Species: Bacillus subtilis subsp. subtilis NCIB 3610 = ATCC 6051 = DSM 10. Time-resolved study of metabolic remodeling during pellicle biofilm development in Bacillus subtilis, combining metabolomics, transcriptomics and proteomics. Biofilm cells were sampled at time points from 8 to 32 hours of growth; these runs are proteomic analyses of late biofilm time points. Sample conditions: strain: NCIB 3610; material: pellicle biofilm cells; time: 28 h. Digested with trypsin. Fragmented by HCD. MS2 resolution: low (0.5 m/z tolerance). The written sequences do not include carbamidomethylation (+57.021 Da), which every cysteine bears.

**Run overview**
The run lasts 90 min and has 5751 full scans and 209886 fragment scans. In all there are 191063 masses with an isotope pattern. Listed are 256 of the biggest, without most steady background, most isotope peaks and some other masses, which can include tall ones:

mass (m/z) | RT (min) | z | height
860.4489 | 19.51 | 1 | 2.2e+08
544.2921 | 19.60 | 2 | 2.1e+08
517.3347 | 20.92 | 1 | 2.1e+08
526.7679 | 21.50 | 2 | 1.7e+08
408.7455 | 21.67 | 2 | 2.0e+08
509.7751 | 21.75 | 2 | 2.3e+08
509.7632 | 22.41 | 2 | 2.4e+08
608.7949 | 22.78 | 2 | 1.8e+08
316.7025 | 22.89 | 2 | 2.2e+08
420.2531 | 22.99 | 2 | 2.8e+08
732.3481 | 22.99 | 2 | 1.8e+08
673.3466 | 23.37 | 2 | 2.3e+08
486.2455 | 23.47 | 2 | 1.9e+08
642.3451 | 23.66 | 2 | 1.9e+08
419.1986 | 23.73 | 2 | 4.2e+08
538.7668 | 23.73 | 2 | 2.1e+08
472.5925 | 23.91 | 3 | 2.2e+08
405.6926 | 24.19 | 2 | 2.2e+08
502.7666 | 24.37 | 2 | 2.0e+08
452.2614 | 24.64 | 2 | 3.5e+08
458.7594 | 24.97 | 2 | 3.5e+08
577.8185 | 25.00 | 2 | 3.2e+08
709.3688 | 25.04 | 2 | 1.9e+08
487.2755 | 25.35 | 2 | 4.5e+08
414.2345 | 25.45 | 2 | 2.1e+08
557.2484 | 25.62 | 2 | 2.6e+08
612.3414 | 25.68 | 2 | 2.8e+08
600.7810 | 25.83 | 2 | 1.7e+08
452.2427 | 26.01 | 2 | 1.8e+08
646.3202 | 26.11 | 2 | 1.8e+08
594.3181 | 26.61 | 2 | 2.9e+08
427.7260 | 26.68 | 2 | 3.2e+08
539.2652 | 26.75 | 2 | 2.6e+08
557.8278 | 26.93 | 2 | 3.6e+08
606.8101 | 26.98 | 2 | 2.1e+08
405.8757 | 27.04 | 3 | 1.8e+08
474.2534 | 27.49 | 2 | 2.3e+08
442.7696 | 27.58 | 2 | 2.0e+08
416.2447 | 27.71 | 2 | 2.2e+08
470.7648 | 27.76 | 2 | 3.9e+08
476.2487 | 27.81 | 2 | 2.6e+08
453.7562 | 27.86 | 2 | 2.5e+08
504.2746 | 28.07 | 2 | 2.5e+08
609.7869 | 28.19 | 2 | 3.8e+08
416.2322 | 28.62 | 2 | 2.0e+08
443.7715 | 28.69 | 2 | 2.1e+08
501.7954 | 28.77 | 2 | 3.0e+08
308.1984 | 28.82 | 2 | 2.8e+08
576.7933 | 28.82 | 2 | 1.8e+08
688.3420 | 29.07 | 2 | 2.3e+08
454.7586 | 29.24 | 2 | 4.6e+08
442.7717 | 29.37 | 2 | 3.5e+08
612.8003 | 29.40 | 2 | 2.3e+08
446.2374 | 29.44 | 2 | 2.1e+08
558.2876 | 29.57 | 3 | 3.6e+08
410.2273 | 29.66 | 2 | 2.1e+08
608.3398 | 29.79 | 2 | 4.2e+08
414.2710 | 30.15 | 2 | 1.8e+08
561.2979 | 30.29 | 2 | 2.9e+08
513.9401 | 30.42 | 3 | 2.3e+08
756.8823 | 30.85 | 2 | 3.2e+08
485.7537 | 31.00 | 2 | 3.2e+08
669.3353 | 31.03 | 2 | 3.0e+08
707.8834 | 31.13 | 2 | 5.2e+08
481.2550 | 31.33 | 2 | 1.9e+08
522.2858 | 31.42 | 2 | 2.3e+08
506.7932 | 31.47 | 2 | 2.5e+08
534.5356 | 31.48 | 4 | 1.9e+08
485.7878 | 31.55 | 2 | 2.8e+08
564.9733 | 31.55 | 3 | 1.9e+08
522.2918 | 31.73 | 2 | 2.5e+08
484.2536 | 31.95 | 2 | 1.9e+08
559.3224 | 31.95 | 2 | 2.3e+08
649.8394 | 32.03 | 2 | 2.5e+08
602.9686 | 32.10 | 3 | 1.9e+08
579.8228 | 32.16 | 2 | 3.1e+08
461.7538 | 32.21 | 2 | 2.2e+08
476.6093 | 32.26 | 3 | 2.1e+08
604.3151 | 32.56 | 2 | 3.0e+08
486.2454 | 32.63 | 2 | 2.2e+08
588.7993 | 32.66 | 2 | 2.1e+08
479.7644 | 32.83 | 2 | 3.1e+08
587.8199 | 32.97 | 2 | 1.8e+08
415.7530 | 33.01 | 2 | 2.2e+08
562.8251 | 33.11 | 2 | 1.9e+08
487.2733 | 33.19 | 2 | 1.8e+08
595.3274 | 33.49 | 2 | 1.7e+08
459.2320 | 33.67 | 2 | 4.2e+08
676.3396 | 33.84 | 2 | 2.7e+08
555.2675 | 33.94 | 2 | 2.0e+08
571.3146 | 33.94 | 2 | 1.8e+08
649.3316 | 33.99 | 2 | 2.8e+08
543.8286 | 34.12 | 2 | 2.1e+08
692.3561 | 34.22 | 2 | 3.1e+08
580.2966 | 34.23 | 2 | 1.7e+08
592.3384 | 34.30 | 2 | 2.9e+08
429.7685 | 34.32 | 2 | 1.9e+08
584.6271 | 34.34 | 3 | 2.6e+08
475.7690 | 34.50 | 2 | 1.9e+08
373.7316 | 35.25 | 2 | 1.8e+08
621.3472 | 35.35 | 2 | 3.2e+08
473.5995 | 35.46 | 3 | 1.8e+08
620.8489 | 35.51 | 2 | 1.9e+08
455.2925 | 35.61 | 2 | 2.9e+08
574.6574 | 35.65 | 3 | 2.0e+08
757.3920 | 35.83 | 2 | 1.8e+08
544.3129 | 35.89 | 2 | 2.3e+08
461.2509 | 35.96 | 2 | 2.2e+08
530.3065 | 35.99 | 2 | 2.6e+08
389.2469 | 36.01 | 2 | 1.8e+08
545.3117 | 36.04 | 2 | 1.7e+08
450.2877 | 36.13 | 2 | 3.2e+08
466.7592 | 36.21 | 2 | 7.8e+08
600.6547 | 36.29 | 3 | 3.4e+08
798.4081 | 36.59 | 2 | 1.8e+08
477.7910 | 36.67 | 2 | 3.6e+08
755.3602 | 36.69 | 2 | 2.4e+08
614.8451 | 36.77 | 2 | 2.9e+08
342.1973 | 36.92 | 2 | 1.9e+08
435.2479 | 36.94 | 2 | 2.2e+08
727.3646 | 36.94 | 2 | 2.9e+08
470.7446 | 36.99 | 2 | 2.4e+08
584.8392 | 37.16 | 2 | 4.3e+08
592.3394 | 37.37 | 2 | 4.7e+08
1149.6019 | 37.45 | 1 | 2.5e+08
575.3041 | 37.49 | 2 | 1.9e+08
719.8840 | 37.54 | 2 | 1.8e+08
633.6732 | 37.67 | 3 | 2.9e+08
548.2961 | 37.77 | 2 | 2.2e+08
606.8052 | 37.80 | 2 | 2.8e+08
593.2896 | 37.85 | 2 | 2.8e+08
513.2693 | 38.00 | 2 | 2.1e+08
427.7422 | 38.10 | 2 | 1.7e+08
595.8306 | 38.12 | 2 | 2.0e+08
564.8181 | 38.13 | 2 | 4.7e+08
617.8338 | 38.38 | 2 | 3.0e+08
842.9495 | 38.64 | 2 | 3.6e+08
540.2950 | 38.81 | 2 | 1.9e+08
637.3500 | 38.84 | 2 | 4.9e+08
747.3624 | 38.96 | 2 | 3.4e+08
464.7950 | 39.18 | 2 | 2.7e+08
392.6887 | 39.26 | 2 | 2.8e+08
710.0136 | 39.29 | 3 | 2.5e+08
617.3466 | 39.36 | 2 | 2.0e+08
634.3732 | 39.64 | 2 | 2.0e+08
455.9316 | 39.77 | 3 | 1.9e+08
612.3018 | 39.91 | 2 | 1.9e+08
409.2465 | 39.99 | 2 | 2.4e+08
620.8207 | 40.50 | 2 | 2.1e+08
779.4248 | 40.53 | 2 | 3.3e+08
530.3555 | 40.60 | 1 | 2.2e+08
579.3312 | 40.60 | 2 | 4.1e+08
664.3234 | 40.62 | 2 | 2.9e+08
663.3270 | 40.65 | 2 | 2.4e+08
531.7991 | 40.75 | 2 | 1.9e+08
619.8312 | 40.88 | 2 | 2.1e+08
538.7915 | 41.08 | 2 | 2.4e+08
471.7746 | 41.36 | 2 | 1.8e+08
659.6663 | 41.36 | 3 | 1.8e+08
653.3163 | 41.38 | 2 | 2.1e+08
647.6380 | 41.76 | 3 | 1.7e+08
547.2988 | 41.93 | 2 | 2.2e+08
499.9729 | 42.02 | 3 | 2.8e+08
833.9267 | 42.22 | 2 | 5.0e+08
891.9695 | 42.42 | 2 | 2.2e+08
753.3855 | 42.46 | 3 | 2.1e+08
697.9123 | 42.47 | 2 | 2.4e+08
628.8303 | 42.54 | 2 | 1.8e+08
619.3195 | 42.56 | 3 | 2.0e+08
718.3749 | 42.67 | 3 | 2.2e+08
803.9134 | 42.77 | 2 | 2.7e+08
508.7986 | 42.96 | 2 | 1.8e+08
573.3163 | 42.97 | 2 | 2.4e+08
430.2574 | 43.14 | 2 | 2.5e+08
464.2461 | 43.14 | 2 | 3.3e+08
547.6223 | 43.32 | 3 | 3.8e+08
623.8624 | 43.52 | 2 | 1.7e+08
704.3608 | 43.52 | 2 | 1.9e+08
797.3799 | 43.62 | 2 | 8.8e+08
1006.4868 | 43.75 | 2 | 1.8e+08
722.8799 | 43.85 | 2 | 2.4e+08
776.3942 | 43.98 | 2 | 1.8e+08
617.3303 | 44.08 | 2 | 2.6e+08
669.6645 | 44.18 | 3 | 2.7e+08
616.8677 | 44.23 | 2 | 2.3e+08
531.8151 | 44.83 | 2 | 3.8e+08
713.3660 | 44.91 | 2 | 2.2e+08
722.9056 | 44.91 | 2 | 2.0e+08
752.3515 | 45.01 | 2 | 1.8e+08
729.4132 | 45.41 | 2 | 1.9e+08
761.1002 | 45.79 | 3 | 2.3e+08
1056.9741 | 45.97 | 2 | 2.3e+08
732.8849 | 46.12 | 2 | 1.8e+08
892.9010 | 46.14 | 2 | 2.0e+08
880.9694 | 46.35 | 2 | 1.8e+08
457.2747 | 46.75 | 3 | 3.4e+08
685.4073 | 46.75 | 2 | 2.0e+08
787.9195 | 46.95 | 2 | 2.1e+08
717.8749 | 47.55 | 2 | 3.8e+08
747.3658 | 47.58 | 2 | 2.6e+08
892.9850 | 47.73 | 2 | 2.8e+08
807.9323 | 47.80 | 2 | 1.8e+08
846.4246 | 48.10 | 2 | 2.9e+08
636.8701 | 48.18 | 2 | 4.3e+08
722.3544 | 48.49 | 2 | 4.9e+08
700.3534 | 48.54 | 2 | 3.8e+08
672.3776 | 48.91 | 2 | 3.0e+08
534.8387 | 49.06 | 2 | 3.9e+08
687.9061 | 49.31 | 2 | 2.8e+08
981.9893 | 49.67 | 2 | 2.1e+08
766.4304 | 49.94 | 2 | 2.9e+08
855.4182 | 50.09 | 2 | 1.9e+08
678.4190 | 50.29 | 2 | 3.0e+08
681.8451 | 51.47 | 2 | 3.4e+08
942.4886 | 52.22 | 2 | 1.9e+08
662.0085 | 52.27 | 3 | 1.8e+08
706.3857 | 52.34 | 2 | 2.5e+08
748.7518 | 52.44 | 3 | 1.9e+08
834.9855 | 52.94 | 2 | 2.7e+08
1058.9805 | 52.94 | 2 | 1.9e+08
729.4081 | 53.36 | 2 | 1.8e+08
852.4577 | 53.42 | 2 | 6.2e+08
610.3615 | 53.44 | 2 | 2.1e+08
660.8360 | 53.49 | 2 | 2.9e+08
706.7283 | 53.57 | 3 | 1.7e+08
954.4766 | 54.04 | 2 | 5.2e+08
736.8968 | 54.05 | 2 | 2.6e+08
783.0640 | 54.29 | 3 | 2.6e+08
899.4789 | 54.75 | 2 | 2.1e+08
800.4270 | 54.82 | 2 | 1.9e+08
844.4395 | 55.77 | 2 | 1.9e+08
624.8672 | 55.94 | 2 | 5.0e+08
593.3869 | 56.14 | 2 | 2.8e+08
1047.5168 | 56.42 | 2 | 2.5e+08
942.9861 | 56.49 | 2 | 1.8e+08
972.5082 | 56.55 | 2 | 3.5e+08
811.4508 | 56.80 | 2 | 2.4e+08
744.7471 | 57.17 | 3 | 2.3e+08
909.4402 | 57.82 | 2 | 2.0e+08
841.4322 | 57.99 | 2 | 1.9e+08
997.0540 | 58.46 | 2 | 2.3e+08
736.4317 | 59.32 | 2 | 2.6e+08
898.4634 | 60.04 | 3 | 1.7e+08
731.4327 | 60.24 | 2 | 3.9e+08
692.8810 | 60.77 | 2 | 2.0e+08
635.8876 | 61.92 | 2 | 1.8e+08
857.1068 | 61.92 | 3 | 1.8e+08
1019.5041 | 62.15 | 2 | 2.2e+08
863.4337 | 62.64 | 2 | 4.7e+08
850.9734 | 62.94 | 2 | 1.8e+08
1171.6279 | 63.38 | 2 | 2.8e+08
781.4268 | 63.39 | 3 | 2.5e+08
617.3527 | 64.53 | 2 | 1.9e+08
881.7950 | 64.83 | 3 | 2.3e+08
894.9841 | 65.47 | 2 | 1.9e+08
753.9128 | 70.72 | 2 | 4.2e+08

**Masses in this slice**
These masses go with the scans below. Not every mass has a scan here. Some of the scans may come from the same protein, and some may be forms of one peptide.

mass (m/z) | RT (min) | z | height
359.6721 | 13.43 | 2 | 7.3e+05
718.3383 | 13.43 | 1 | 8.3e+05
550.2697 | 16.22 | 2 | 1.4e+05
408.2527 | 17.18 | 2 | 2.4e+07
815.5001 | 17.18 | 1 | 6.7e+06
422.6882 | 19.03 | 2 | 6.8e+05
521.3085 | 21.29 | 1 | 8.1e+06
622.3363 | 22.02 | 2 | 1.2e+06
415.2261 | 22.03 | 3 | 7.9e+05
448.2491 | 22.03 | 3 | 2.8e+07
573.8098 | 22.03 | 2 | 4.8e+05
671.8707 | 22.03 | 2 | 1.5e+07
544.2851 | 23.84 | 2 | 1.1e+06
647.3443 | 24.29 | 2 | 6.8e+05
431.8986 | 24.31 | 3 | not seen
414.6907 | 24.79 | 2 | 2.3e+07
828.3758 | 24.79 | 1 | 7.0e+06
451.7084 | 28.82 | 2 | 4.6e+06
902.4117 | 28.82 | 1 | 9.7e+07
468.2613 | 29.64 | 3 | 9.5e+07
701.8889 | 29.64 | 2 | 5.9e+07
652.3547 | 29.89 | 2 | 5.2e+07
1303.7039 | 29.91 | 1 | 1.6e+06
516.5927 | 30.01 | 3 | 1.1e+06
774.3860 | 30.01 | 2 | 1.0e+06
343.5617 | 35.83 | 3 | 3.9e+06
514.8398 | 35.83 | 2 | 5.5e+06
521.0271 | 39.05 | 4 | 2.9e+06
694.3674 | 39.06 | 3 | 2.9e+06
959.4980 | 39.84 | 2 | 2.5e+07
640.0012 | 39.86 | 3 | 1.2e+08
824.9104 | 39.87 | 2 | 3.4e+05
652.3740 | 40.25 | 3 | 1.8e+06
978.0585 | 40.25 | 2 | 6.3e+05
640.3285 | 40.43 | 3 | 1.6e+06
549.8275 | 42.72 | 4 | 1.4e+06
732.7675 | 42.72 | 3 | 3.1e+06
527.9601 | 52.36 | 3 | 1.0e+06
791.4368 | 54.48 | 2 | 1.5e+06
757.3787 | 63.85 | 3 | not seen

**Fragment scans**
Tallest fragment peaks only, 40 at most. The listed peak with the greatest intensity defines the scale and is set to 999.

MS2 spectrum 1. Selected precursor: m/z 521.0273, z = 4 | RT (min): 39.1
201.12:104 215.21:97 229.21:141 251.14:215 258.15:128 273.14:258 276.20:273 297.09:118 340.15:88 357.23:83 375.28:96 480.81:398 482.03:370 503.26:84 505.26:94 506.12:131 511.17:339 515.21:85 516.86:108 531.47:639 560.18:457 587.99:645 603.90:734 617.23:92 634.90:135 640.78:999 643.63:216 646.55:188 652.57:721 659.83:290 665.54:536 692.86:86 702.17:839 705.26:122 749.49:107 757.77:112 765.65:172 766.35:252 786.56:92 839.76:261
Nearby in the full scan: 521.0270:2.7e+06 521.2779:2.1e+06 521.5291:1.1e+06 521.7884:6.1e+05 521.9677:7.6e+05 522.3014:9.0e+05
Best match: SGQMFKVEIVTRPANFEK
How sure: 99%
Fragment assignments: y(12)^2 at 702.17, y(15)^3 at 603.90, y(11)^2 at 652.57, y(10)^2 at 587.99, y(9)^2 at 531.47, y(17)^3 at 665.54, b(10)^2 or y(14)^3 at 560.18, b(9)^2 or y(13)^3 at 511.17, y(2) at 276.20, y(14)^2 at 839.76, b(3) at 273.14, y(13)^2 at 766.35, y(16)^3 at 646.55, y(2)-H2O at 258.15, y(6) at 705.26, prec-H2O^4 at 516.86, b(6)^2 at 340.15

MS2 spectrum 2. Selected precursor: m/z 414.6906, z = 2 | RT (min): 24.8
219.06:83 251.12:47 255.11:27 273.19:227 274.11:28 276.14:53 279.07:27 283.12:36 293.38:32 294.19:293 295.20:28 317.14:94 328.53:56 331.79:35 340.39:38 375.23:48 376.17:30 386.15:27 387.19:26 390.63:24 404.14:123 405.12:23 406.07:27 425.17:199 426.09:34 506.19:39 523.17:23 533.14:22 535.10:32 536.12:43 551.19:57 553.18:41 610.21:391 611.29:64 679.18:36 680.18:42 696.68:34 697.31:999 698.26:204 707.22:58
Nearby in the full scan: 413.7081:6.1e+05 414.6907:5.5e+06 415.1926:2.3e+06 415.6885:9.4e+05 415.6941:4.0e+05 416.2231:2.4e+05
Best match: MSGQMFK
How sure: 99%
Fragment assignments: y(6) at 697.31, y(5) at 610.21, y(2) at 294.19, y(6) isotope at 698.26, y(3) at 425.17, b(4) at 404.14, b(2) at 219.06, y(5) isotope at 611.29, y(4) at 553.18, y(3) isotope at 426.09, b(5) at 535.10, b(4)-H2O at 386.15, b(4) isotope at 405.12

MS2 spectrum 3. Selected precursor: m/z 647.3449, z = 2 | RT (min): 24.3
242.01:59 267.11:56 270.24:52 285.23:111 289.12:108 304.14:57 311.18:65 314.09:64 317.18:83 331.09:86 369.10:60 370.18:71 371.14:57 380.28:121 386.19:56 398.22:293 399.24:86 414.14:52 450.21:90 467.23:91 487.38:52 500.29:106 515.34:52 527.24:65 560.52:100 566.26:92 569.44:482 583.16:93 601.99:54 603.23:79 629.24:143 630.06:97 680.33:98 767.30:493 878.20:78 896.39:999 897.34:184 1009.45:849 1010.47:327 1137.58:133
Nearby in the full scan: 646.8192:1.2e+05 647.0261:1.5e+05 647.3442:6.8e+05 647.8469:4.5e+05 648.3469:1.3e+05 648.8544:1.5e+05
Best match: GVKIESNVYER
How sure: 99%
Fragment assignments: y(7) at 896.39, y(8) at 1009.45, y(6) at 767.30, y(9)^2 at 569.44, y(8) isotope at 1010.47, b(4) at 398.22, y(7) isotope at 897.34, y(9) at 1137.58, b(4)-H2O at 380.28, b(3) at 285.23, y(9)-H2O^2 or b(10)^2 at 560.52, y(5) at 680.33, y(4) at 566.26, y(3) at 467.23, y(3)-NH3 at 450.21, b(4) isotope at 399.24, a(4) at 370.18, b(5) at 527.24, y(2) at 304.14, b(3)-H2O at 267.11

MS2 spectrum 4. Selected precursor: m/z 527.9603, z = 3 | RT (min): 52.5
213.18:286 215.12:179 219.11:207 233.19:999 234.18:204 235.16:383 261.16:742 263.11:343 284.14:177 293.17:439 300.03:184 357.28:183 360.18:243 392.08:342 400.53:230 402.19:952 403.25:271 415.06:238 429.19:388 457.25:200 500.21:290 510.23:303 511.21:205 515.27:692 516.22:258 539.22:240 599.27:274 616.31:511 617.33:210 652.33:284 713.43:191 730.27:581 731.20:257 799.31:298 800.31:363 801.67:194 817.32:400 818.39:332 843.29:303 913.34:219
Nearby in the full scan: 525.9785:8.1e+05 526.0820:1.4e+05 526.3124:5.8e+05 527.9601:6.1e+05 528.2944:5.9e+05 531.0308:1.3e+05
Best match: IFVYEISNTINIR
How sure: 99%
Fragment assignments: a(2) at 233.19, y(3) at 402.19, b(2) at 261.16, y(4) at 515.27, y(6) at 730.27, y(5) at 616.31, y(7) at 817.32, b(5) at 652.33, y(5)-NH3 at 599.27, y(3) isotope at 403.25, y(4) isotope at 516.22, y(6) isotope at 731.20, b(3) at 360.18, y(5) isotope at 617.33

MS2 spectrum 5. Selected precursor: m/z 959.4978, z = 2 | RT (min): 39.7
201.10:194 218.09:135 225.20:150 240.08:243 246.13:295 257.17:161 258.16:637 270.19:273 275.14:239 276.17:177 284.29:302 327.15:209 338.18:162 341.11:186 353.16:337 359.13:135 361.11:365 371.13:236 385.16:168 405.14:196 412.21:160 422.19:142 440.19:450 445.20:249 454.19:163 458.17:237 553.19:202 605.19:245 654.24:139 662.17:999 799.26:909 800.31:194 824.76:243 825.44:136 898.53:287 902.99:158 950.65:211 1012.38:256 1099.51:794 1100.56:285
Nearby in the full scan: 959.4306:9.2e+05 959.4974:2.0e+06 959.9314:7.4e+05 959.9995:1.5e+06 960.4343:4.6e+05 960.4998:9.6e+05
Best match: IGVTSLTFSNVHGCGLQK
How sure: 99%
Fragment assignments: y(6) at 662.17, y(7) at 799.26, y(10) at 1099.51, b(5)-H2O at 440.19, b(4)-H2O at 353.16, y(10) isotope at 1100.56, b(3) at 270.19, y(9) at 1012.38, y(4) at 445.20, y(5) at 605.19, y(15)^2 at 824.76, y(2) at 275.14, b(5) at 458.17, b(4) at 371.13, prec-H2O^2 at 950.65, b(6)-H2O at 553.19, y(7) isotope at 800.31, y(2)-H2O at 257.17, y(17)^2 at 902.99, b(7)-H2O at 654.24

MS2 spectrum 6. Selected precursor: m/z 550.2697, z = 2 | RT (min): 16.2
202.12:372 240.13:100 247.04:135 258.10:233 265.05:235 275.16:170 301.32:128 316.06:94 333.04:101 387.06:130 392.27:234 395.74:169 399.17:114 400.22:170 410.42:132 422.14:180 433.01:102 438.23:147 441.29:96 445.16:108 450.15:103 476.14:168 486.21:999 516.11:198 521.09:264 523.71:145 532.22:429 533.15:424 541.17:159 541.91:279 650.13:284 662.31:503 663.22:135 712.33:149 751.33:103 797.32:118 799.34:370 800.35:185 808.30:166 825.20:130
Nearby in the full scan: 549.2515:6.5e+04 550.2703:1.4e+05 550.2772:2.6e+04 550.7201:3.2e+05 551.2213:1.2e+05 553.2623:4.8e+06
Compared with scan 5, the neutral mass is about 818.46 Da lighter. The peaks in common include scan 5's y(2), y(4), y(6) and y(7).
Best match: SNVHGCGLQK
How sure: 99%
Fragment assignments: y(6) at 662.31, b(2) at 202.12, y(7) at 799.34, y(7) isotope at 800.35, y(7)^2 at 400.22, y(2) at 275.16, b(8)-NH3 at 808.30, prec-H2O^2 at 541.17, b(7) at 712.33, b(4) at 438.23, y(6) isotope at 663.22, y(4) at 445.16

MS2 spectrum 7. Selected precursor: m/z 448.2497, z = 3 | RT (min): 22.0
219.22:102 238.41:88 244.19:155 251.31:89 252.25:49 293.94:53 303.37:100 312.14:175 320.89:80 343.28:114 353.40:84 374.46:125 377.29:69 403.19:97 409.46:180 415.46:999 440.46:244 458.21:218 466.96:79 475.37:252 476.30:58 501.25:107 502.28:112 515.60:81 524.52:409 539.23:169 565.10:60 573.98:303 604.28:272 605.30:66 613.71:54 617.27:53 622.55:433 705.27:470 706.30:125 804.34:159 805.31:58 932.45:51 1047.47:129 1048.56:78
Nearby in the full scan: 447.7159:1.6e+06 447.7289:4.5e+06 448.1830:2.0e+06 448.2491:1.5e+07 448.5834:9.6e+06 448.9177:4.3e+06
Best match: VPVDQVTETAKR
How sure: 99%
Fragment assignments: y(11)^3 at 415.46, y(6) at 705.27, y(11)^2 at 622.55, y(9)^2 at 524.52, y(10)^2 at 573.98, y(5) at 604.28, y(4) at 475.37, b(5) at 539.23, y(7) at 804.34, y(9) at 1047.47, y(6) isotope at 706.30, y(2) at 303.37, y(7)^2 at 403.19, y(4)^2 at 238.41, y(6)^2 at 353.40, y(8)^2 at 466.96, y(9) isotope at 1048.56, y(5) isotope at 605.30, y(7) isotope at 805.31, y(8) at 932.45

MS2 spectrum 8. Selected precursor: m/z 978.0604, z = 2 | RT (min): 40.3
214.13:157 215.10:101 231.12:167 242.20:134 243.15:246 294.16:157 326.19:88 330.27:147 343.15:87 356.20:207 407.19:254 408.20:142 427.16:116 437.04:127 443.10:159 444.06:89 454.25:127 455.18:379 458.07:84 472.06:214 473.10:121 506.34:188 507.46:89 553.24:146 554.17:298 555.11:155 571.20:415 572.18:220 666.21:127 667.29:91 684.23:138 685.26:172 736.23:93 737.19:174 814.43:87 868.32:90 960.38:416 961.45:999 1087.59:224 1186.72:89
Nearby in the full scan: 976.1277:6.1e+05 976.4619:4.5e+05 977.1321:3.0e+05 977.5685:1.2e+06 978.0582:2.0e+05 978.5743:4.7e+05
Best match: IEIVVSKVPVDQVTETAK
How sure: 90%
Fragment assignments: b(4) at 455.18, b(2) at 243.15, y(10) at 1087.59, b(3) at 356.20, y(11) at 1186.72

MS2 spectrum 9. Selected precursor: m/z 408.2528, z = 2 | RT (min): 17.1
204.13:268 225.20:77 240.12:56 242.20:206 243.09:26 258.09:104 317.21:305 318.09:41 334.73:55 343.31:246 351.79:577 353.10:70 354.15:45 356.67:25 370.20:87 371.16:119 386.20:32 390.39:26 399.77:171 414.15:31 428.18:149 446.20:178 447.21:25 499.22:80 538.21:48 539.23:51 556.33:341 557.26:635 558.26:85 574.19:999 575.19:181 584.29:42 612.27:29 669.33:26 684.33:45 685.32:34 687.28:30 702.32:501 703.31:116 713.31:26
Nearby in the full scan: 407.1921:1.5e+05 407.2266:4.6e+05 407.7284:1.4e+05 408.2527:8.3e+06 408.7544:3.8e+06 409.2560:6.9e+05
Best match: LKQELGK
How sure: 99%
Fragment assignments: y(5) at 574.19, y(5)-NH3 at 557.26, y(6)^2 at 351.79, y(6) at 702.32, y(3) at 317.21, y(2) at 204.13, b(2) at 242.20, y(5) isotope at 575.19, y(4) at 446.20, y(4)-H2O at 428.18, y(6) isotope at 703.31, b(3) at 370.20, y(5)-NH3 isotope at 558.26, b(4) at 499.22, b(2)-NH3 at 225.20, b(3)-NH3 at 353.10, y(6)-H2O at 684.33, a(5) at 584.29, b(5) at 612.27, b(6) at 669.33, y(4) isotope at 447.21

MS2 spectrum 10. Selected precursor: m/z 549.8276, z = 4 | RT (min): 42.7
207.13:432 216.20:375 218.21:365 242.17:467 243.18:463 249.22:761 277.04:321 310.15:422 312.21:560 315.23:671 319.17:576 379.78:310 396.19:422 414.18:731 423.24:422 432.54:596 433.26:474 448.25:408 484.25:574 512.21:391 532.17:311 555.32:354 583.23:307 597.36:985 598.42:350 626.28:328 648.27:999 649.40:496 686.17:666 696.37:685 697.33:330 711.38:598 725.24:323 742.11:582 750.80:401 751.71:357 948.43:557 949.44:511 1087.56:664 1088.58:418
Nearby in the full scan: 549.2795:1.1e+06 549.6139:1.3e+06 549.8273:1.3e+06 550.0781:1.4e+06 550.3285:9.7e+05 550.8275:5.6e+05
Relative to scan 8, the neutral mass is about 241.18 Da heavier. Recurring here: that scan's y(10). Shifted by that mass: that scan's b(2) to 484.25 (b(4) here), b(3) to 597.36 (b(5) here), b(4) to 696.37 (b(6) here).
Best match: LKIEIVVSKVPVDQVTETAK
How sure: 99%
Fragment assignments: y(6) at 648.27, b(5) at 597.36, b(6) at 696.37, y(10) at 1087.56, b(13)^2 at 711.38, y(3) at 319.17, b(4) at 484.25, y(6) isotope at 649.40, b(2) at 242.17, y(10) isotope at 1088.58, y(4) at 448.25, y(14)^2 at 750.80, y(2) at 218.21, b(10)^2 at 555.32, b(5) isotope at 598.42, b(6) isotope at 697.33

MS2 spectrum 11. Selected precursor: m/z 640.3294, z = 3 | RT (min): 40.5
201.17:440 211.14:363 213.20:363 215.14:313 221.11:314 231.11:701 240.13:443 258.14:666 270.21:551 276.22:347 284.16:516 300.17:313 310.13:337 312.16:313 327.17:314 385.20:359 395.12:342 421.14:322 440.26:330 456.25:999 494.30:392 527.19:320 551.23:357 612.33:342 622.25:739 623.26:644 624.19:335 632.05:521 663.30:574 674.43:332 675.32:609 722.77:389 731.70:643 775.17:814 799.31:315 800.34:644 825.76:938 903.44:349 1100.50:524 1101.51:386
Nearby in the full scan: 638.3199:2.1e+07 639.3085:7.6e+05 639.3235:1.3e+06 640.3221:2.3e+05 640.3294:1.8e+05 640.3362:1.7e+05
Best match: IGVTSLTFSNVHGCGLQ[Deamidated]K
How sure: 95%
Fragment assignments: y(15)^2 at 825.76, y(14)^2 at 775.17, y(2)-H2O at 258.14, y(7) at 800.34, y(13)^2 at 731.70, y(12)^2 at 675.32, y(6) at 663.30, b(3) at 270.21, y(10) at 1100.50, y(10) isotope at 1101.51, y(10)^2 or b(11)-H2O^2 at 551.23, y(17)^2 at 903.44, y(2) at 276.22

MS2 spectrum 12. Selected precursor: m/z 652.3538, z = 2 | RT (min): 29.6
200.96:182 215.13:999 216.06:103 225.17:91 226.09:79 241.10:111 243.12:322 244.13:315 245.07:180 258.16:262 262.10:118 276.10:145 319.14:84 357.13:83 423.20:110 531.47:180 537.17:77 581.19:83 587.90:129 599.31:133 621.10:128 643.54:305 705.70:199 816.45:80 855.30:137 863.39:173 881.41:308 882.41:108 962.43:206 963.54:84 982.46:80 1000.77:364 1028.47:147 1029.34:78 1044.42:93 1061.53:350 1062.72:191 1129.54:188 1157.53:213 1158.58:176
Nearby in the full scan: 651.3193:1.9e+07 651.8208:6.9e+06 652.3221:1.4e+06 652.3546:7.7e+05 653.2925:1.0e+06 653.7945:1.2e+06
Against scan 1, this peptide measures about 777.39 Da lighter. The peaks in common include that scan's y(2), y(9)^2 and y(10)^2.
Best match: EIVTRPANFEK
How sure: 99%
Fragment assignments: a(2) at 215.13, y(9) at 1061.53, b(2) at 243.12, b(8) at 881.41, prec-H2O^2 at 643.54, y(2)-H2O at 258.16, b(10) at 1157.53, y(8) at 962.43, y(9) isotope at 1062.72, a(10) at 1129.54, y(9)^2 at 531.47, b(10) isotope at 1158.58, b(8)-H2O at 863.39, b(9) at 1028.47, y(2) at 276.10, b(5) at 599.31, y(10)^2 at 587.90, y(3) at 423.20, b(8) isotope at 882.41, y(9)-NH3 at 1044.42, b(2)-H2O at 225.17, y(8) isotope at 963.54, b(9) isotope at 1029.34, y(4) at 537.17

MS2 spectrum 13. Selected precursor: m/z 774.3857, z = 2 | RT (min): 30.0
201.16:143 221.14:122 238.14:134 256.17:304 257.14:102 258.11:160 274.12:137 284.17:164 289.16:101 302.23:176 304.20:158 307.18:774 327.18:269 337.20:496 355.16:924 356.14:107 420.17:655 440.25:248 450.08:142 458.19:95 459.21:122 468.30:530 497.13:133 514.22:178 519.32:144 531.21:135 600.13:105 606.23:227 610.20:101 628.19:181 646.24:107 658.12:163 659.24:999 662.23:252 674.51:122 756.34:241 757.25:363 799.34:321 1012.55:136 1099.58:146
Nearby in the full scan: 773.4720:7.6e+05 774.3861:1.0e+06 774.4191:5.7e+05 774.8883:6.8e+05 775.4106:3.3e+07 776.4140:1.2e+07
Against scan 5, this peptide measures about 370.22 Da lighter. The peaks in common include scan 5's y(6), y(7), y(9) and y(10).
Best match: SLTFSNVHGCGLQK
How sure: 99%
Fragment assignments: y(7) at 799.34, y(6) at 662.23, b(3) at 302.23, b(3)-H2O at 284.17, y(2)-NH3 at 258.11, y(10) at 1099.58, b(5)-NH3 at 519.32, b(2) at 201.16, a(3) at 274.12, y(9) at 1012.55, y(12)^2 at 674.51

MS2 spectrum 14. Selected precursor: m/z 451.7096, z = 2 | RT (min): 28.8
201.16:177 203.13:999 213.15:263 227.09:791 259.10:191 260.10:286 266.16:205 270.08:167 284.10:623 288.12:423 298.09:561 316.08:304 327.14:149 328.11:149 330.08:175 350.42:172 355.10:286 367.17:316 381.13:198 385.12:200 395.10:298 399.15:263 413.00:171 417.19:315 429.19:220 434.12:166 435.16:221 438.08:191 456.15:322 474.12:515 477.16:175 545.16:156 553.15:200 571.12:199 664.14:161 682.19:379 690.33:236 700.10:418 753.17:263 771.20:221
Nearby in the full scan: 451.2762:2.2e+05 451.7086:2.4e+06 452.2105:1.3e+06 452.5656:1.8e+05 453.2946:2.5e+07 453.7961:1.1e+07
Best match: TGEEGPEAL
How sure: 99%
Fragment assignments: y(2) at 203.13, b(5) at 474.12, b(3) at 288.12, b(7) at 700.10, b(7)-H2O at 682.19, b(5)-H2O at 456.15, b(4) at 417.19, a(3) at 260.10, b(4)-H2O at 399.15, b(8) at 771.20, y(4) at 429.19, b(6)-H2O at 553.15, b(6) at 571.12, b(3)-H2O at 270.08

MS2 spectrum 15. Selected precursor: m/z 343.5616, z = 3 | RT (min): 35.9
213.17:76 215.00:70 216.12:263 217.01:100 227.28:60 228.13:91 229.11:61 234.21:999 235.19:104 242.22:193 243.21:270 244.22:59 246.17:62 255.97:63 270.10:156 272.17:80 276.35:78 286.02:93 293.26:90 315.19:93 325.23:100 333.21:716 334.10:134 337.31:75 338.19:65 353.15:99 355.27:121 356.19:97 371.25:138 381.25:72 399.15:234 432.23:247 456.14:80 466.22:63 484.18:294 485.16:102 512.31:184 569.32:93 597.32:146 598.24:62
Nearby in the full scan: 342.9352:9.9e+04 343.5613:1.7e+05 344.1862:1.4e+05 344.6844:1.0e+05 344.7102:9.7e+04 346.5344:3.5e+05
Best match: LKIEIVVSK
How sure: 99%
Fragment assignments: y(2) at 234.21, y(3) at 333.21, y(2)-H2O at 216.12, y(4) at 432.23, b(2) at 242.22, b(5) at 597.32, b(3) at 355.27, y(3)-H2O at 315.19, b(3)-H2O at 337.31, b(5) isotope at 598.24

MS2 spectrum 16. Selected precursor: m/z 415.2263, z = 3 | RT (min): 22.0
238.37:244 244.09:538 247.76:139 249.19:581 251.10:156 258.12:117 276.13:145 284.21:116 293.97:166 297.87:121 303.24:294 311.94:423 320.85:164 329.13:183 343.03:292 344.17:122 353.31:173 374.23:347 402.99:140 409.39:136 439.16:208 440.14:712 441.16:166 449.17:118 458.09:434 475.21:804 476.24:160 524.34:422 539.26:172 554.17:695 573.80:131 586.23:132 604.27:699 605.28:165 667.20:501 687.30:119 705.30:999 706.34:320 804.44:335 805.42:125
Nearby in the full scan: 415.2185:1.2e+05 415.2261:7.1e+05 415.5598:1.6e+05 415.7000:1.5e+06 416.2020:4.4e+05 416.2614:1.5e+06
Compared with scan 7, the neutral mass is about 99.07 Da lighter. The two peak together, so the shorter may have broken off the longer in the ion source. Recurring here: that scan's y(4), y(5), y(6), y(6)^2, y(7), y(7)^2, y(9)^2 and y(10)^2. Moved by the same mass: scan 7's b(5) to 440.14 (b(4) here).
Best match: PVDQVTETAKR
How sure: 99%
Fragment assignments: y(6) at 705.30, y(4) at 475.21, b(4) at 440.14, y(5) at 604.27, y(9)^2 at 524.34, y(3) at 374.23, y(7) at 804.44, y(6) isotope at 706.34, y(2) at 303.24, y(6)^2 at 353.31, b(5) at 539.26, b(4) isotope at 441.16, y(5) isotope at 605.28, b(6)^2 at 320.85, y(4) isotope at 476.24, y(7)^2 at 402.99, prec-H2O^3 at 409.39, y(5)-H2O at 586.23, y(10)^2 at 573.80, y(7) isotope at 805.42, y(6)-H2O at 687.30

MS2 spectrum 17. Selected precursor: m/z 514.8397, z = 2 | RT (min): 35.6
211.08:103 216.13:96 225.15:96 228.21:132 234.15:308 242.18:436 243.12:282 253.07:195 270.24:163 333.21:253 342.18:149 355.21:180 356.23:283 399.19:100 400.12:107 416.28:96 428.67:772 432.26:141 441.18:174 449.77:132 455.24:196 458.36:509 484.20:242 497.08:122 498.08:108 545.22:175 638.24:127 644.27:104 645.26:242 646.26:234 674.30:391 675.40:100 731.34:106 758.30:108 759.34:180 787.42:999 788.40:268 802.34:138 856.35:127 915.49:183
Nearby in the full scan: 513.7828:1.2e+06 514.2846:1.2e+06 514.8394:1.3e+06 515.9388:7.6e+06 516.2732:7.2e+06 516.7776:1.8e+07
Same neutral mass as scan 15, at another charge and at about the same time. The peaks in common include scan 15's b(2), b(3), y(2), y(3) and y(4).
Best match: LKIEIVVSK
How sure: 99%
Fragment assignments: y(7) at 787.42, y(8)^2 at 458.36, b(2) at 242.18, y(6) at 674.30, y(2) at 234.15, y(7) isotope at 788.40, y(3) at 333.21, b(4) at 484.20, y(8) at 915.49, b(3) at 355.21, y(5) at 545.22, y(4) at 432.26, y(6) isotope at 675.40, b(2)-NH3 at 225.15, y(2)-H2O at 216.13

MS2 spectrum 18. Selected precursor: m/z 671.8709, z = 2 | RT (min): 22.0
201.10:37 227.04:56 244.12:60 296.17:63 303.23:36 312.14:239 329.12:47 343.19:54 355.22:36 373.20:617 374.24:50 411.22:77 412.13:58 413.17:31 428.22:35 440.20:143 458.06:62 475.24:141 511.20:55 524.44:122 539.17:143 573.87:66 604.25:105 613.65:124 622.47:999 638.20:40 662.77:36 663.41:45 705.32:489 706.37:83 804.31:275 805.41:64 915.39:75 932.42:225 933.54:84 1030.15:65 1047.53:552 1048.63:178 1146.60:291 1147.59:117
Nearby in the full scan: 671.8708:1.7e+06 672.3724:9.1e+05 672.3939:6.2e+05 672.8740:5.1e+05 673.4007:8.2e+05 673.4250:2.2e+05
Same neutral mass as scan 7, in a different charge state and at about the same time. Shared peaks include that scan's y(5), y(6), y(7), y(8), y(9), y(9)^2, y(10)^2 and y(11)^2.
Best match: VPVDQVTETAKR
How sure: 99%
Fragment assignments: y(11)^2 at 622.47, y(9) at 1047.53, y(6) at 705.32, y(10) at 1146.60, y(7) at 804.31, y(8) at 932.42, y(9) isotope at 1048.63, b(5) at 539.17, y(4) at 475.24, y(9)^2 at 524.44, y(10) isotope at 1147.59, y(5) at 604.25, y(8) isotope at 933.54, y(6) isotope at 706.37, b(4) at 411.22, y(8)-NH3 at 915.39, y(10)^2 at 573.87, y(7) isotope at 805.41, b(3) at 296.17, a(5) at 511.20, y(3) at 374.24, b(6) at 638.20, y(2) at 303.23, prec-H2O^2 at 662.77

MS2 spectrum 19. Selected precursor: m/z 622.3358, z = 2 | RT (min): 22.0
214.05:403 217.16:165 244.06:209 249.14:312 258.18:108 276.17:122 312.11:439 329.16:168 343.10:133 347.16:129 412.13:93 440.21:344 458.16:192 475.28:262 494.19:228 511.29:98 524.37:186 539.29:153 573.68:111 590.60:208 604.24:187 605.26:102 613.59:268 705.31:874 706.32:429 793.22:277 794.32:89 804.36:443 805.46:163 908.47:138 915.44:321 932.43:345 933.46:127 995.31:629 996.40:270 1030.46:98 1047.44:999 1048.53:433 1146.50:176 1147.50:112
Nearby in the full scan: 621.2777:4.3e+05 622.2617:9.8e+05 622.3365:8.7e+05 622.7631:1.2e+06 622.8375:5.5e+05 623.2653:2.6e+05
Same neutral mass as scan 16, at another charge and at about the same time. Shared peaks include scan 16's b(4), b(5), y(4), y(5), y(6), y(7), y(9)^2 and y(10)^2.
Best match: PVDQVTETAKR
How sure: 99%
Fragment assignments: y(9) at 1047.44, y(6) at 705.31, y(7) at 804.36, b(3) at 312.11, y(9) isotope at 1048.53, y(6) isotope at 706.32, y(8) at 932.43, b(4) at 440.21, y(8)-NH3 at 915.44, prec-H2O^2 at 613.59, y(4) at 475.28, y(4)-NH3 at 458.16, y(5) at 604.24, y(9)^2 at 524.37, y(10) at 1146.50, y(7) isotope at 805.46, b(5) at 539.29, y(8) isotope at 933.46, y(10) isotope at 1147.50, y(10)^2 at 573.68, y(9)-NH3 at 1030.46, a(4) at 412.13

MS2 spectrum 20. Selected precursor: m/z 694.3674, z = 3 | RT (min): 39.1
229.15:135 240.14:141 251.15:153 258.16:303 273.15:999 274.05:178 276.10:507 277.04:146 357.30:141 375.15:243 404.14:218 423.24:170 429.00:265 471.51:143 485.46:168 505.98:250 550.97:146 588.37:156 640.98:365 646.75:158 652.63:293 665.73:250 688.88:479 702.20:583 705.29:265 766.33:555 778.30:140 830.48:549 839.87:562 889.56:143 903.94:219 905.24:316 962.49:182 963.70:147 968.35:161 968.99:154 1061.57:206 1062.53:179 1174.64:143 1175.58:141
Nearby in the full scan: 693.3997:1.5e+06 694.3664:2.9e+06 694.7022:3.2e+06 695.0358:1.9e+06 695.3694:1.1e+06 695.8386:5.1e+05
Same neutral mass as scan 1, in a different charge state and at about the same time. The peaks in common include scan 1's b(3), y(2), y(6), y(11)^2, y(12)^2, y(13)^2, y(14)^2 and y(17)^3.
Best match: SGQMFKVEIVTRPANFEK
How sure: 99%
Fragment assignments: b(3) at 273.15, y(12)^2 at 702.20, y(14)^2 at 839.87, y(13)^2 at 766.33, y(2) at 276.10, b(12)^2 at 688.88, y(15)^2 at 905.24, y(2)-H2O at 258.16, y(11)^2 at 652.63, y(6) at 705.29, y(17)^3 at 665.73, b(16)^2 at 903.94, b(4) at 404.14, y(9) at 1061.57, y(8) at 962.49, y(3) at 423.24, y(16)^2 at 968.99, y(10) at 1174.64, b(7) at 778.30

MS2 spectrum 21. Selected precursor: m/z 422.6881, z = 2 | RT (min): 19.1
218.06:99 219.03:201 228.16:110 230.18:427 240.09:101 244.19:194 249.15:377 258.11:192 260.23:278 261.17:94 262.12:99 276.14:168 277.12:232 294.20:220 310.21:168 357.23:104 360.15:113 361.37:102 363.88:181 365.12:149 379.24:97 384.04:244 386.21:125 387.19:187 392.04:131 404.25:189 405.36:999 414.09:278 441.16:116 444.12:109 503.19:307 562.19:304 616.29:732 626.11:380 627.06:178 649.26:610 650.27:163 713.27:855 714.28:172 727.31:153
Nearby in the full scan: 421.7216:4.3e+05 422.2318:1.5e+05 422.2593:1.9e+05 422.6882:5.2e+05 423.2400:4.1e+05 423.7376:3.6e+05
Relative to scan 2, the neutral mass is about 16.00 Da heavier. The peaks in common include that scan's b(2), b(4) and y(2). Moved by the same mass: that scan's y(3) to 441.16, y(5) to 626.11, y(6) to 713.27.
Best match: MSGQM[Oxidation]FK
How sure: 99%
Fragment assignments: y(6) at 713.27, y(5) at 626.11, y(2)-NH3 at 277.12, y(2) at 294.20, b(2) at 219.03, b(3)-H2O at 258.11, b(4) at 404.25, b(4)-NH3 at 387.19, y(5) isotope at 627.06, y(6) isotope at 714.28, b(3) at 276.14, b(4)-H2O at 386.21, y(3) at 441.16, y(6)^2 at 357.23

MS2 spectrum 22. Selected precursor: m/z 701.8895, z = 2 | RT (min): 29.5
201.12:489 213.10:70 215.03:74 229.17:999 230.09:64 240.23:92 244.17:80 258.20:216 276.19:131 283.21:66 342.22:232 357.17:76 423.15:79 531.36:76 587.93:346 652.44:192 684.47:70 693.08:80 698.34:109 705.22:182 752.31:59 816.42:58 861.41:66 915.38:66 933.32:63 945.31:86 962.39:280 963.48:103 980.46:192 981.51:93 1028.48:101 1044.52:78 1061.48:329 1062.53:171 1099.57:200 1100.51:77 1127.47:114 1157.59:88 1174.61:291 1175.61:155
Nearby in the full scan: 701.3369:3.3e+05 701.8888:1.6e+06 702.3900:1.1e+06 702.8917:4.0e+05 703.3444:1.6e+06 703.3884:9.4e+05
Against scan 12, this peptide measures about 99.07 Da heavier. The peaks in common include scan 12's y(2), y(8), y(9), y(9)^2 and y(10)^2. Shifted by that mass: scan 12's b(2) to 342.22 (b(3) here), b(5) to 698.34 (b(6) here), b(8) to 980.46 (b(9) here), b(9) to 1127.47 (b(10) here).
Best match: VEIVTRPANFEK
How sure: 99%
Fragment assignments: b(2) at 229.17, a(2) at 201.12, y(10)^2 at 587.93, y(9) at 1061.48, y(10) at 1174.61, y(8) at 962.39, b(3) at 342.22, a(10) at 1099.57, y(11)^2 at 652.44, b(9) at 980.46, y(6) at 705.22, y(9) isotope at 1062.53, y(10) isotope at 1175.61, y(2) at 276.19, b(10) at 1127.47, b(6) at 698.34, b(9) isotope at 981.51, y(10)-NH3 at 1157.59, y(8)-NH3 at 945.31, y(9)-NH3 at 1044.52, y(9)^2 at 531.36, y(7) at 861.41

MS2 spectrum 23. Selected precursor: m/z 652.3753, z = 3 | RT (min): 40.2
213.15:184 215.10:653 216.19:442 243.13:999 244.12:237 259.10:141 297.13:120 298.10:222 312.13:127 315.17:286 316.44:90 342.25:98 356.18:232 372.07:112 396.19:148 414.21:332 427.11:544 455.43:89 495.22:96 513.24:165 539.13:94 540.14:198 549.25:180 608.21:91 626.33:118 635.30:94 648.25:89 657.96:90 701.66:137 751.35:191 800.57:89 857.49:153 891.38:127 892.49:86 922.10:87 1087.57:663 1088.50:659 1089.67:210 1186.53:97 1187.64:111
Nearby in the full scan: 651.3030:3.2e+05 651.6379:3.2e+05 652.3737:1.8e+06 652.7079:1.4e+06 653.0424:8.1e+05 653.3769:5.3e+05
The same neutral mass as scan 8, in a different charge state and at about the same time. Shared peaks include that scan's b(2), b(3), y(10) and y(11).
Best match: IEIVVSKVPVDQVTETAK
How sure: 99%
Fragment assignments: b(2) at 243.13, y(10) at 1087.57, a(2) at 215.10, b(3) at 356.18, y(14)^2 or b(7)-H2O at 751.35, y(5) at 549.25, y(16)^2 at 857.49, y(13)^2 at 701.66, y(8) at 891.38, y(11) at 1186.53, y(12)^2 at 657.96, y(15)^2 at 800.57, y(6) at 648.25, y(8) isotope at 892.49

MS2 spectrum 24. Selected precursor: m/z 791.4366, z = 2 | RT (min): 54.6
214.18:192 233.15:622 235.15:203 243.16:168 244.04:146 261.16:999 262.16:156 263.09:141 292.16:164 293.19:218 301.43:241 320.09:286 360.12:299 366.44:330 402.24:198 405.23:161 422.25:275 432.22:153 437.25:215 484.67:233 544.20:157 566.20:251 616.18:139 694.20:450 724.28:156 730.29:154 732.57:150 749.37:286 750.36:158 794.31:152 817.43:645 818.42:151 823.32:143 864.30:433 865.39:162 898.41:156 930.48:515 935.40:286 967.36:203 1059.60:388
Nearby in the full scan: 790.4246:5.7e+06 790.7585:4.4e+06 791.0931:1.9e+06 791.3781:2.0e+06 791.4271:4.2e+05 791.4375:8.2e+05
Same neutral mass as scan 4, in a different charge state, but 2 min later. The peaks in common include that scan's b(2), b(3), y(3), y(6) and y(7).
Best match: IFVYEISNTINIR
How sure: 99%
Fragment assignments: b(2) at 261.16, y(7) at 817.43, a(2) at 233.15, y(8) at 930.48, y(9) at 1059.60, b(3) at 360.12, y(3) at 402.24, b(2)-H2O at 243.16, y(6) at 730.29, y(7) isotope at 818.42

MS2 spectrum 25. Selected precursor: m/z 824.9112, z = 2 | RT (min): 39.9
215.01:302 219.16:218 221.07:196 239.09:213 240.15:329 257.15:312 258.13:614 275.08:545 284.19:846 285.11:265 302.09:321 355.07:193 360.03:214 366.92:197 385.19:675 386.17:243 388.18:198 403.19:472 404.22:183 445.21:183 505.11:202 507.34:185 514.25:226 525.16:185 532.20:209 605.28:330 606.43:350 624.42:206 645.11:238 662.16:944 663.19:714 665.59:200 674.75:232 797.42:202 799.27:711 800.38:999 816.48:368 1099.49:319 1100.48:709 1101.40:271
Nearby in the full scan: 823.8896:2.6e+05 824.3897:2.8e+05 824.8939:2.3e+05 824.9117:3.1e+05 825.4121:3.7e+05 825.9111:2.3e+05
Compared with scan 13, the neutral mass is about 101.05 Da heavier. Shared peaks include that scan's y(6), y(7), y(10) and y(12)^2. Moved by the same mass: scan 13's b(2) to 302.09 (b(3) here), b(3) to 403.19 (b(4) here).
Best match: TSLTFSNVHGCGLQK
How sure: 99%
Fragment assignments: y(6) at 662.16, y(7) at 799.27, b(4)-H2O at 385.19, y(2) at 275.08, b(4) at 403.19, y(5) at 605.28, b(3) at 302.09, y(10) at 1099.49, y(2)-H2O at 257.15, b(4)-H2O isotope at 386.17, y(12)^2 at 674.75, b(5)-H2O at 532.20, y(3) at 388.18, y(4) at 445.21, b(4) isotope at 404.22

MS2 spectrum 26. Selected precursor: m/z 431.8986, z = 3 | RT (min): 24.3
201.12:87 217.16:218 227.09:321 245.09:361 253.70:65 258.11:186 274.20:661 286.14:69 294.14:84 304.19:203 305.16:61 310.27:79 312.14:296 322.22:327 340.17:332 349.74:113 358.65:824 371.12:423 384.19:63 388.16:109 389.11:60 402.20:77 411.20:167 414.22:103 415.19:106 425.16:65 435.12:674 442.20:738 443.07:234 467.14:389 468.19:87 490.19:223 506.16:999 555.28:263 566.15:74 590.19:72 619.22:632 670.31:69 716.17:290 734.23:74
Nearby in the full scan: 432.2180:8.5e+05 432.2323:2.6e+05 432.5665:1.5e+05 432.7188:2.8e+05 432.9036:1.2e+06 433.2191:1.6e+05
Same neutral mass as scan 3, at another charge and at about the same time. Recurring here: that scan's y(2), y(3) and y(4).
Best match: GVKIESNVYER
How sure: 99%
Fragment assignments: y(10)^2 at 619.22, y(3) at 467.14, y(2) at 304.19, b(8)^2 at 414.22, y(3) isotope at 468.19, y(4) at 566.15, y(2)-H2O at 286.14, y(6)^2 at 384.19

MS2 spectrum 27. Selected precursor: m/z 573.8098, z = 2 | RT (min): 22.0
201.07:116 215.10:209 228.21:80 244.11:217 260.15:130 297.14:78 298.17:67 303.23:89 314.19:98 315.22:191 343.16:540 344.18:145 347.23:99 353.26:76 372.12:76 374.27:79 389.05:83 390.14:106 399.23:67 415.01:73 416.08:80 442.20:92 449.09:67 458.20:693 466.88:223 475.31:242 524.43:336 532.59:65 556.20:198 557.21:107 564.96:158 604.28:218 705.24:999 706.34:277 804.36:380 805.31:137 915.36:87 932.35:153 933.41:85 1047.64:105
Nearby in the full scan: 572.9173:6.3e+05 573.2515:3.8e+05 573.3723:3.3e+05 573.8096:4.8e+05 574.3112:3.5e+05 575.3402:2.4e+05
Against scan 19, the neutral mass is about 97.05 Da lighter. The two peak together, so the shorter may have broken off the longer in the ion source. Recurring here: that scan's y(4), y(5), y(6), y(7), y(8), y(9) and y(9)^2. Moved by the same mass: scan 19's b(3) to 215.10 (b(2) here), b(4) to 343.16 (b(3) here), b(5) to 442.20 (b(4) here).
Best match: VDQVTETAKR
How sure: 99%
Fragment assignments: y(6) at 705.24, y(4)-NH3 or y(8)-H2O^2 at 458.20, b(3) at 343.16, y(7) at 804.36, y(9)^2 at 524.43, y(6) isotope at 706.34, y(4) at 475.31, y(8)^2 at 466.88, y(5) at 604.28, b(2) at 215.10, a(3) at 315.22, prec-H2O^2 at 564.96, y(8) at 932.35, y(7) isotope at 805.31, y(9) at 1047.64, b(4) at 442.20, y(2) at 303.23, y(8)-NH3 at 915.36, y(8) isotope at 933.41, y(3) at 374.27, y(6)^2 at 353.26

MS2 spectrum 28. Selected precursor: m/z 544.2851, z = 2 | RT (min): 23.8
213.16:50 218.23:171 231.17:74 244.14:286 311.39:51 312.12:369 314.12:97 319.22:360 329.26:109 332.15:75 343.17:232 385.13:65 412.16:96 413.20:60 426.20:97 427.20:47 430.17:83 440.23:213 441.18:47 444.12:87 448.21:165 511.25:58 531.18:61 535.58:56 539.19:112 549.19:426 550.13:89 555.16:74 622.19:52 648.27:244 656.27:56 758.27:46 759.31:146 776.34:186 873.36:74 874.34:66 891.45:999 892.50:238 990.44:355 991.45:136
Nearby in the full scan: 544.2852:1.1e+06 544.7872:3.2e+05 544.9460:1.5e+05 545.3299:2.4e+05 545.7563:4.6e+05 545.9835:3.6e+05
Compared with scan 19, this peptide measures about 156.10 Da lighter. Recurring here: scan 19's b(3), b(4) and b(5). Shifted by that mass: that scan's y(4) to 319.22 (y(3) here), y(5) to 448.21 (y(4) here), y(6) to 549.19 (y(5) here), y(7) to 648.27 (y(6) here), y(8) to 776.34 (y(7) here).
Best match: PVDQVTETAK
How sure: 99%
Fragment assignments: y(8) at 891.45, y(5) at 549.19, b(3) at 312.12, y(3) at 319.22, y(9) at 990.44, y(6) at 648.27, y(8) isotope at 892.50, b(4) at 440.23, y(7) at 776.34, y(2) at 218.23, y(4) at 448.21, y(7)-NH3 at 759.31, y(9) isotope at 991.45, b(5) at 539.19, a(4) at 412.16, y(5) isotope at 550.13, y(4)-H2O at 430.17, y(8)-H2O at 873.36, y(5)-H2O at 531.18, a(5) at 511.25, b(6)-H2O at 622.19, b(4) isotope at 441.18, y(7)-H2O at 758.27

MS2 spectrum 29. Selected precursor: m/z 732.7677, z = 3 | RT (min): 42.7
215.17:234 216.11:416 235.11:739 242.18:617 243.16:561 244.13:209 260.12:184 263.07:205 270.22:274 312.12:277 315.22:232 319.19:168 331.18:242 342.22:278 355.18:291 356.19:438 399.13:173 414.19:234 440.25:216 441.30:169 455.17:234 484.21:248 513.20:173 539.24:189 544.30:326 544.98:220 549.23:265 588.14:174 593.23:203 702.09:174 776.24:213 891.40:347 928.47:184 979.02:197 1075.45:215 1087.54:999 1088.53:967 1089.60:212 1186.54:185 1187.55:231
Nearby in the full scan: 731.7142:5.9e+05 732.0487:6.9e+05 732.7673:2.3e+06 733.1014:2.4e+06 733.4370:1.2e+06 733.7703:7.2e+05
Same neutral mass as scan 10, in a different charge state and at about the same time. Recurring here: that scan's b(2), b(4), y(3) and y(10).
Best match: LKIEIVVSKVPVDQVTETAK
How sure: 99%
Fragment assignments: y(10) at 1087.54, b(2) at 242.18, y(8) at 891.40, y(10)^2 at 544.30, b(3) at 355.18, y(5) at 549.23, b(4) at 484.21, y(7) at 776.24, y(11) at 1186.54, b(13)-H2O^2 at 702.09, y(3) at 319.19

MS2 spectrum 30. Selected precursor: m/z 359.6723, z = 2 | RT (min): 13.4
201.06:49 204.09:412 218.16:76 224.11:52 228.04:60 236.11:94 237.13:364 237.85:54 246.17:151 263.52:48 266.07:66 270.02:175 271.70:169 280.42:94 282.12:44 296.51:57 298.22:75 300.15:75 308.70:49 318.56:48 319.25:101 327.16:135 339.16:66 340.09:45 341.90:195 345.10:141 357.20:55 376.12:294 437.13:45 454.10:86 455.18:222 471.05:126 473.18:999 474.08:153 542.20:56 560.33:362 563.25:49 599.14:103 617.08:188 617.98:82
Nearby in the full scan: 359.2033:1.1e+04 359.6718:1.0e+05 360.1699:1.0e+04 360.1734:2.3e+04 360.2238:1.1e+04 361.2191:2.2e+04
Best match: TGSPGDGK
How sure: 99%
Fragment assignments: y(5) at 473.18, y(2) at 204.09, y(5)^2 at 237.13, y(6) at 560.33, y(4) at 376.12, y(5)-H2O at 455.18, y(7) at 617.08, y(5) isotope at 474.08, b(3) at 246.17, y(7)-H2O at 599.14, y(3) at 319.25, y(7) isotope at 617.98, a(3) at 218.16, b(3)-H2O at 228.04, y(6)-H2O at 542.20

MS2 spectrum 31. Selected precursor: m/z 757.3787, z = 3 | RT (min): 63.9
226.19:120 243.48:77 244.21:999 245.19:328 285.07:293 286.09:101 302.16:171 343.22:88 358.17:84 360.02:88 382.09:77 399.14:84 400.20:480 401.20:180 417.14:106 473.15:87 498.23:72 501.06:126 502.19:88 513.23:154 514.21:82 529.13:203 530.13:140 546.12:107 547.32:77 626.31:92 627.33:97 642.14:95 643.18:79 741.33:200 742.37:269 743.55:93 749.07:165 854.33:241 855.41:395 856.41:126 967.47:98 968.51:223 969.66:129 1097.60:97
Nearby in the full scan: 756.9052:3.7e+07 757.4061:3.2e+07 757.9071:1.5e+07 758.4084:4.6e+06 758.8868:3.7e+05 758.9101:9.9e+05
Best match: unassigned

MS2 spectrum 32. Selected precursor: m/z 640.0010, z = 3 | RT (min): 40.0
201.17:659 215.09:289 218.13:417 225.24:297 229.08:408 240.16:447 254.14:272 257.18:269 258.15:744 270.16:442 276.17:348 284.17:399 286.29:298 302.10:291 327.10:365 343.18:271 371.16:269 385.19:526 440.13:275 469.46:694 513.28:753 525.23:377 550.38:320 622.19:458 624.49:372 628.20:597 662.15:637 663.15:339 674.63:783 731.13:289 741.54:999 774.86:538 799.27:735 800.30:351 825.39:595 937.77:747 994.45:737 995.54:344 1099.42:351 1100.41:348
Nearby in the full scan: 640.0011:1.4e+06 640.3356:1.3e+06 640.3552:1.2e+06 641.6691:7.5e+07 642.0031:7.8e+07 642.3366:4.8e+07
The same neutral mass as scan 5, in a different charge state and at about the same time. Recurring here: scan 5's b(3), b(4), y(6), y(7) and y(10).
Best match: IGVTSLTFSNVHGCGLQK
How sure: 90%
Fragment assignments: y(12)^2 at 674.63, y(7) at 799.27, y(6) at 662.15, y(15)^2 at 825.39, y(14)^2 at 774.86, b(3) at 270.16, y(7) isotope at 800.30, y(10) at 1099.42, y(6) isotope at 663.15, y(10)^2 or y(15)^3 at 550.38, b(6)^2 at 286.29, y(13)^2 at 731.13, b(5)-H2O at 440.13, a(4) at 343.18, y(2)-H2O at 257.18, b(4) at 371.16

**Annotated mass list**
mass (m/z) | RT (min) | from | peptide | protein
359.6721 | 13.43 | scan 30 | TGSPGDGK | nrgB
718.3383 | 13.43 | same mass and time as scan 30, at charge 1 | TGSPGDGK | nrgB
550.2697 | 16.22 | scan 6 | SNVHGCGLQK | nrgB
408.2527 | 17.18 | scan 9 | LKQELGK | nrgB
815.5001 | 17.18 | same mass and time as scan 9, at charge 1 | LKQELGK | nrgB
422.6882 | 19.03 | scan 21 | MSGQM[Oxidation]FK | nrgB
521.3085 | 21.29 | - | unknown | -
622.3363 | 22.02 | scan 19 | PVDQVTETAKR | nrgB
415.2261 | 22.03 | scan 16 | PVDQVTETAKR | nrgB
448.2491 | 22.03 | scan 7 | VPVDQVTETAKR | nrgB
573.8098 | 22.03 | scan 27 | VDQVTETAKR | nrgB
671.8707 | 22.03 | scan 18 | VPVDQVTETAKR | nrgB
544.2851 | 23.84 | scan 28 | PVDQVTETAK | nrgB
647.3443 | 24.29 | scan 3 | GVKIESNVYER | nrgB
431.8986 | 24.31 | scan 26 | GVKIESNVYER | nrgB
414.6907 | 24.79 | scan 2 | MSGQMFK | nrgB
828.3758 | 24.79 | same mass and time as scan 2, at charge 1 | MSGQMFK | nrgB
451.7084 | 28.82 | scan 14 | TGEEGPEAL | nrgB
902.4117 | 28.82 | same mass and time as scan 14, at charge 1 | TGEEGPEAL | nrgB
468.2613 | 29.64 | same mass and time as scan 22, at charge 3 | VEIVTRPANFEK | nrgB
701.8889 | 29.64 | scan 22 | VEIVTRPANFEK | nrgB
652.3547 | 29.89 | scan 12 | EIVTRPANFEK | nrgB
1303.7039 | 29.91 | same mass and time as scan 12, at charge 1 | EIVTRPANFEK | nrgB
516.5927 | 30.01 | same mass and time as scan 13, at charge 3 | SLTFSNVHGCGLQK | nrgB
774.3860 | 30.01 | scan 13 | SLTFSNVHGCGLQK | nrgB
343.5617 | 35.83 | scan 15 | LKIEIVVSK | nrgB
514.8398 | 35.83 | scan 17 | LKIEIVVSK | nrgB
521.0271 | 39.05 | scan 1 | SGQMFKVEIVTRPANFEK | nrgB
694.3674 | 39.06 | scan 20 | SGQMFKVEIVTRPANFEK | nrgB
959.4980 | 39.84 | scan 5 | IGVTSLTFSNVHGCGLQK | nrgB
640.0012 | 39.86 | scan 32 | IGVTSLTFSNVHGCGLQK | nrgB
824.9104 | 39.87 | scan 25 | TSLTFSNVHGCGLQK | nrgB
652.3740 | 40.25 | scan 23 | IEIVVSKVPVDQVTETAK | nrgB
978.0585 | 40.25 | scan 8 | IEIVVSKVPVDQVTETAK | nrgB
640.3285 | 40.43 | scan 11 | IGVTSLTFSNVHGCGLQ[Deamidated]K | nrgB
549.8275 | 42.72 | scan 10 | LKIEIVVSKVPVDQVTETAK | nrgB
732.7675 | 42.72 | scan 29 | LKIEIVVSKVPVDQVTETAK | nrgB
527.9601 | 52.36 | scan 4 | IFVYEISNTINIR | nrgB
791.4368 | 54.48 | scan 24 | IFVYEISNTINIR | nrgB
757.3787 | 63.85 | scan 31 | unknown | -

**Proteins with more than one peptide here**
- Scans 1, 2, 3, 4, 5, 6, 7, 8, 9, 10, 11, 12, 13, 14, 15, 16, 17, 18, 19, 20, 21, 22, 23, 24, 25, 26, 27, 28, 29, 30 and 32: 20 peptides of Nitrogen regulatory PII-like protein (nrgB, Q07428). These scans cover residues 1-44, 52-83 and 87-116 of its 116 residues.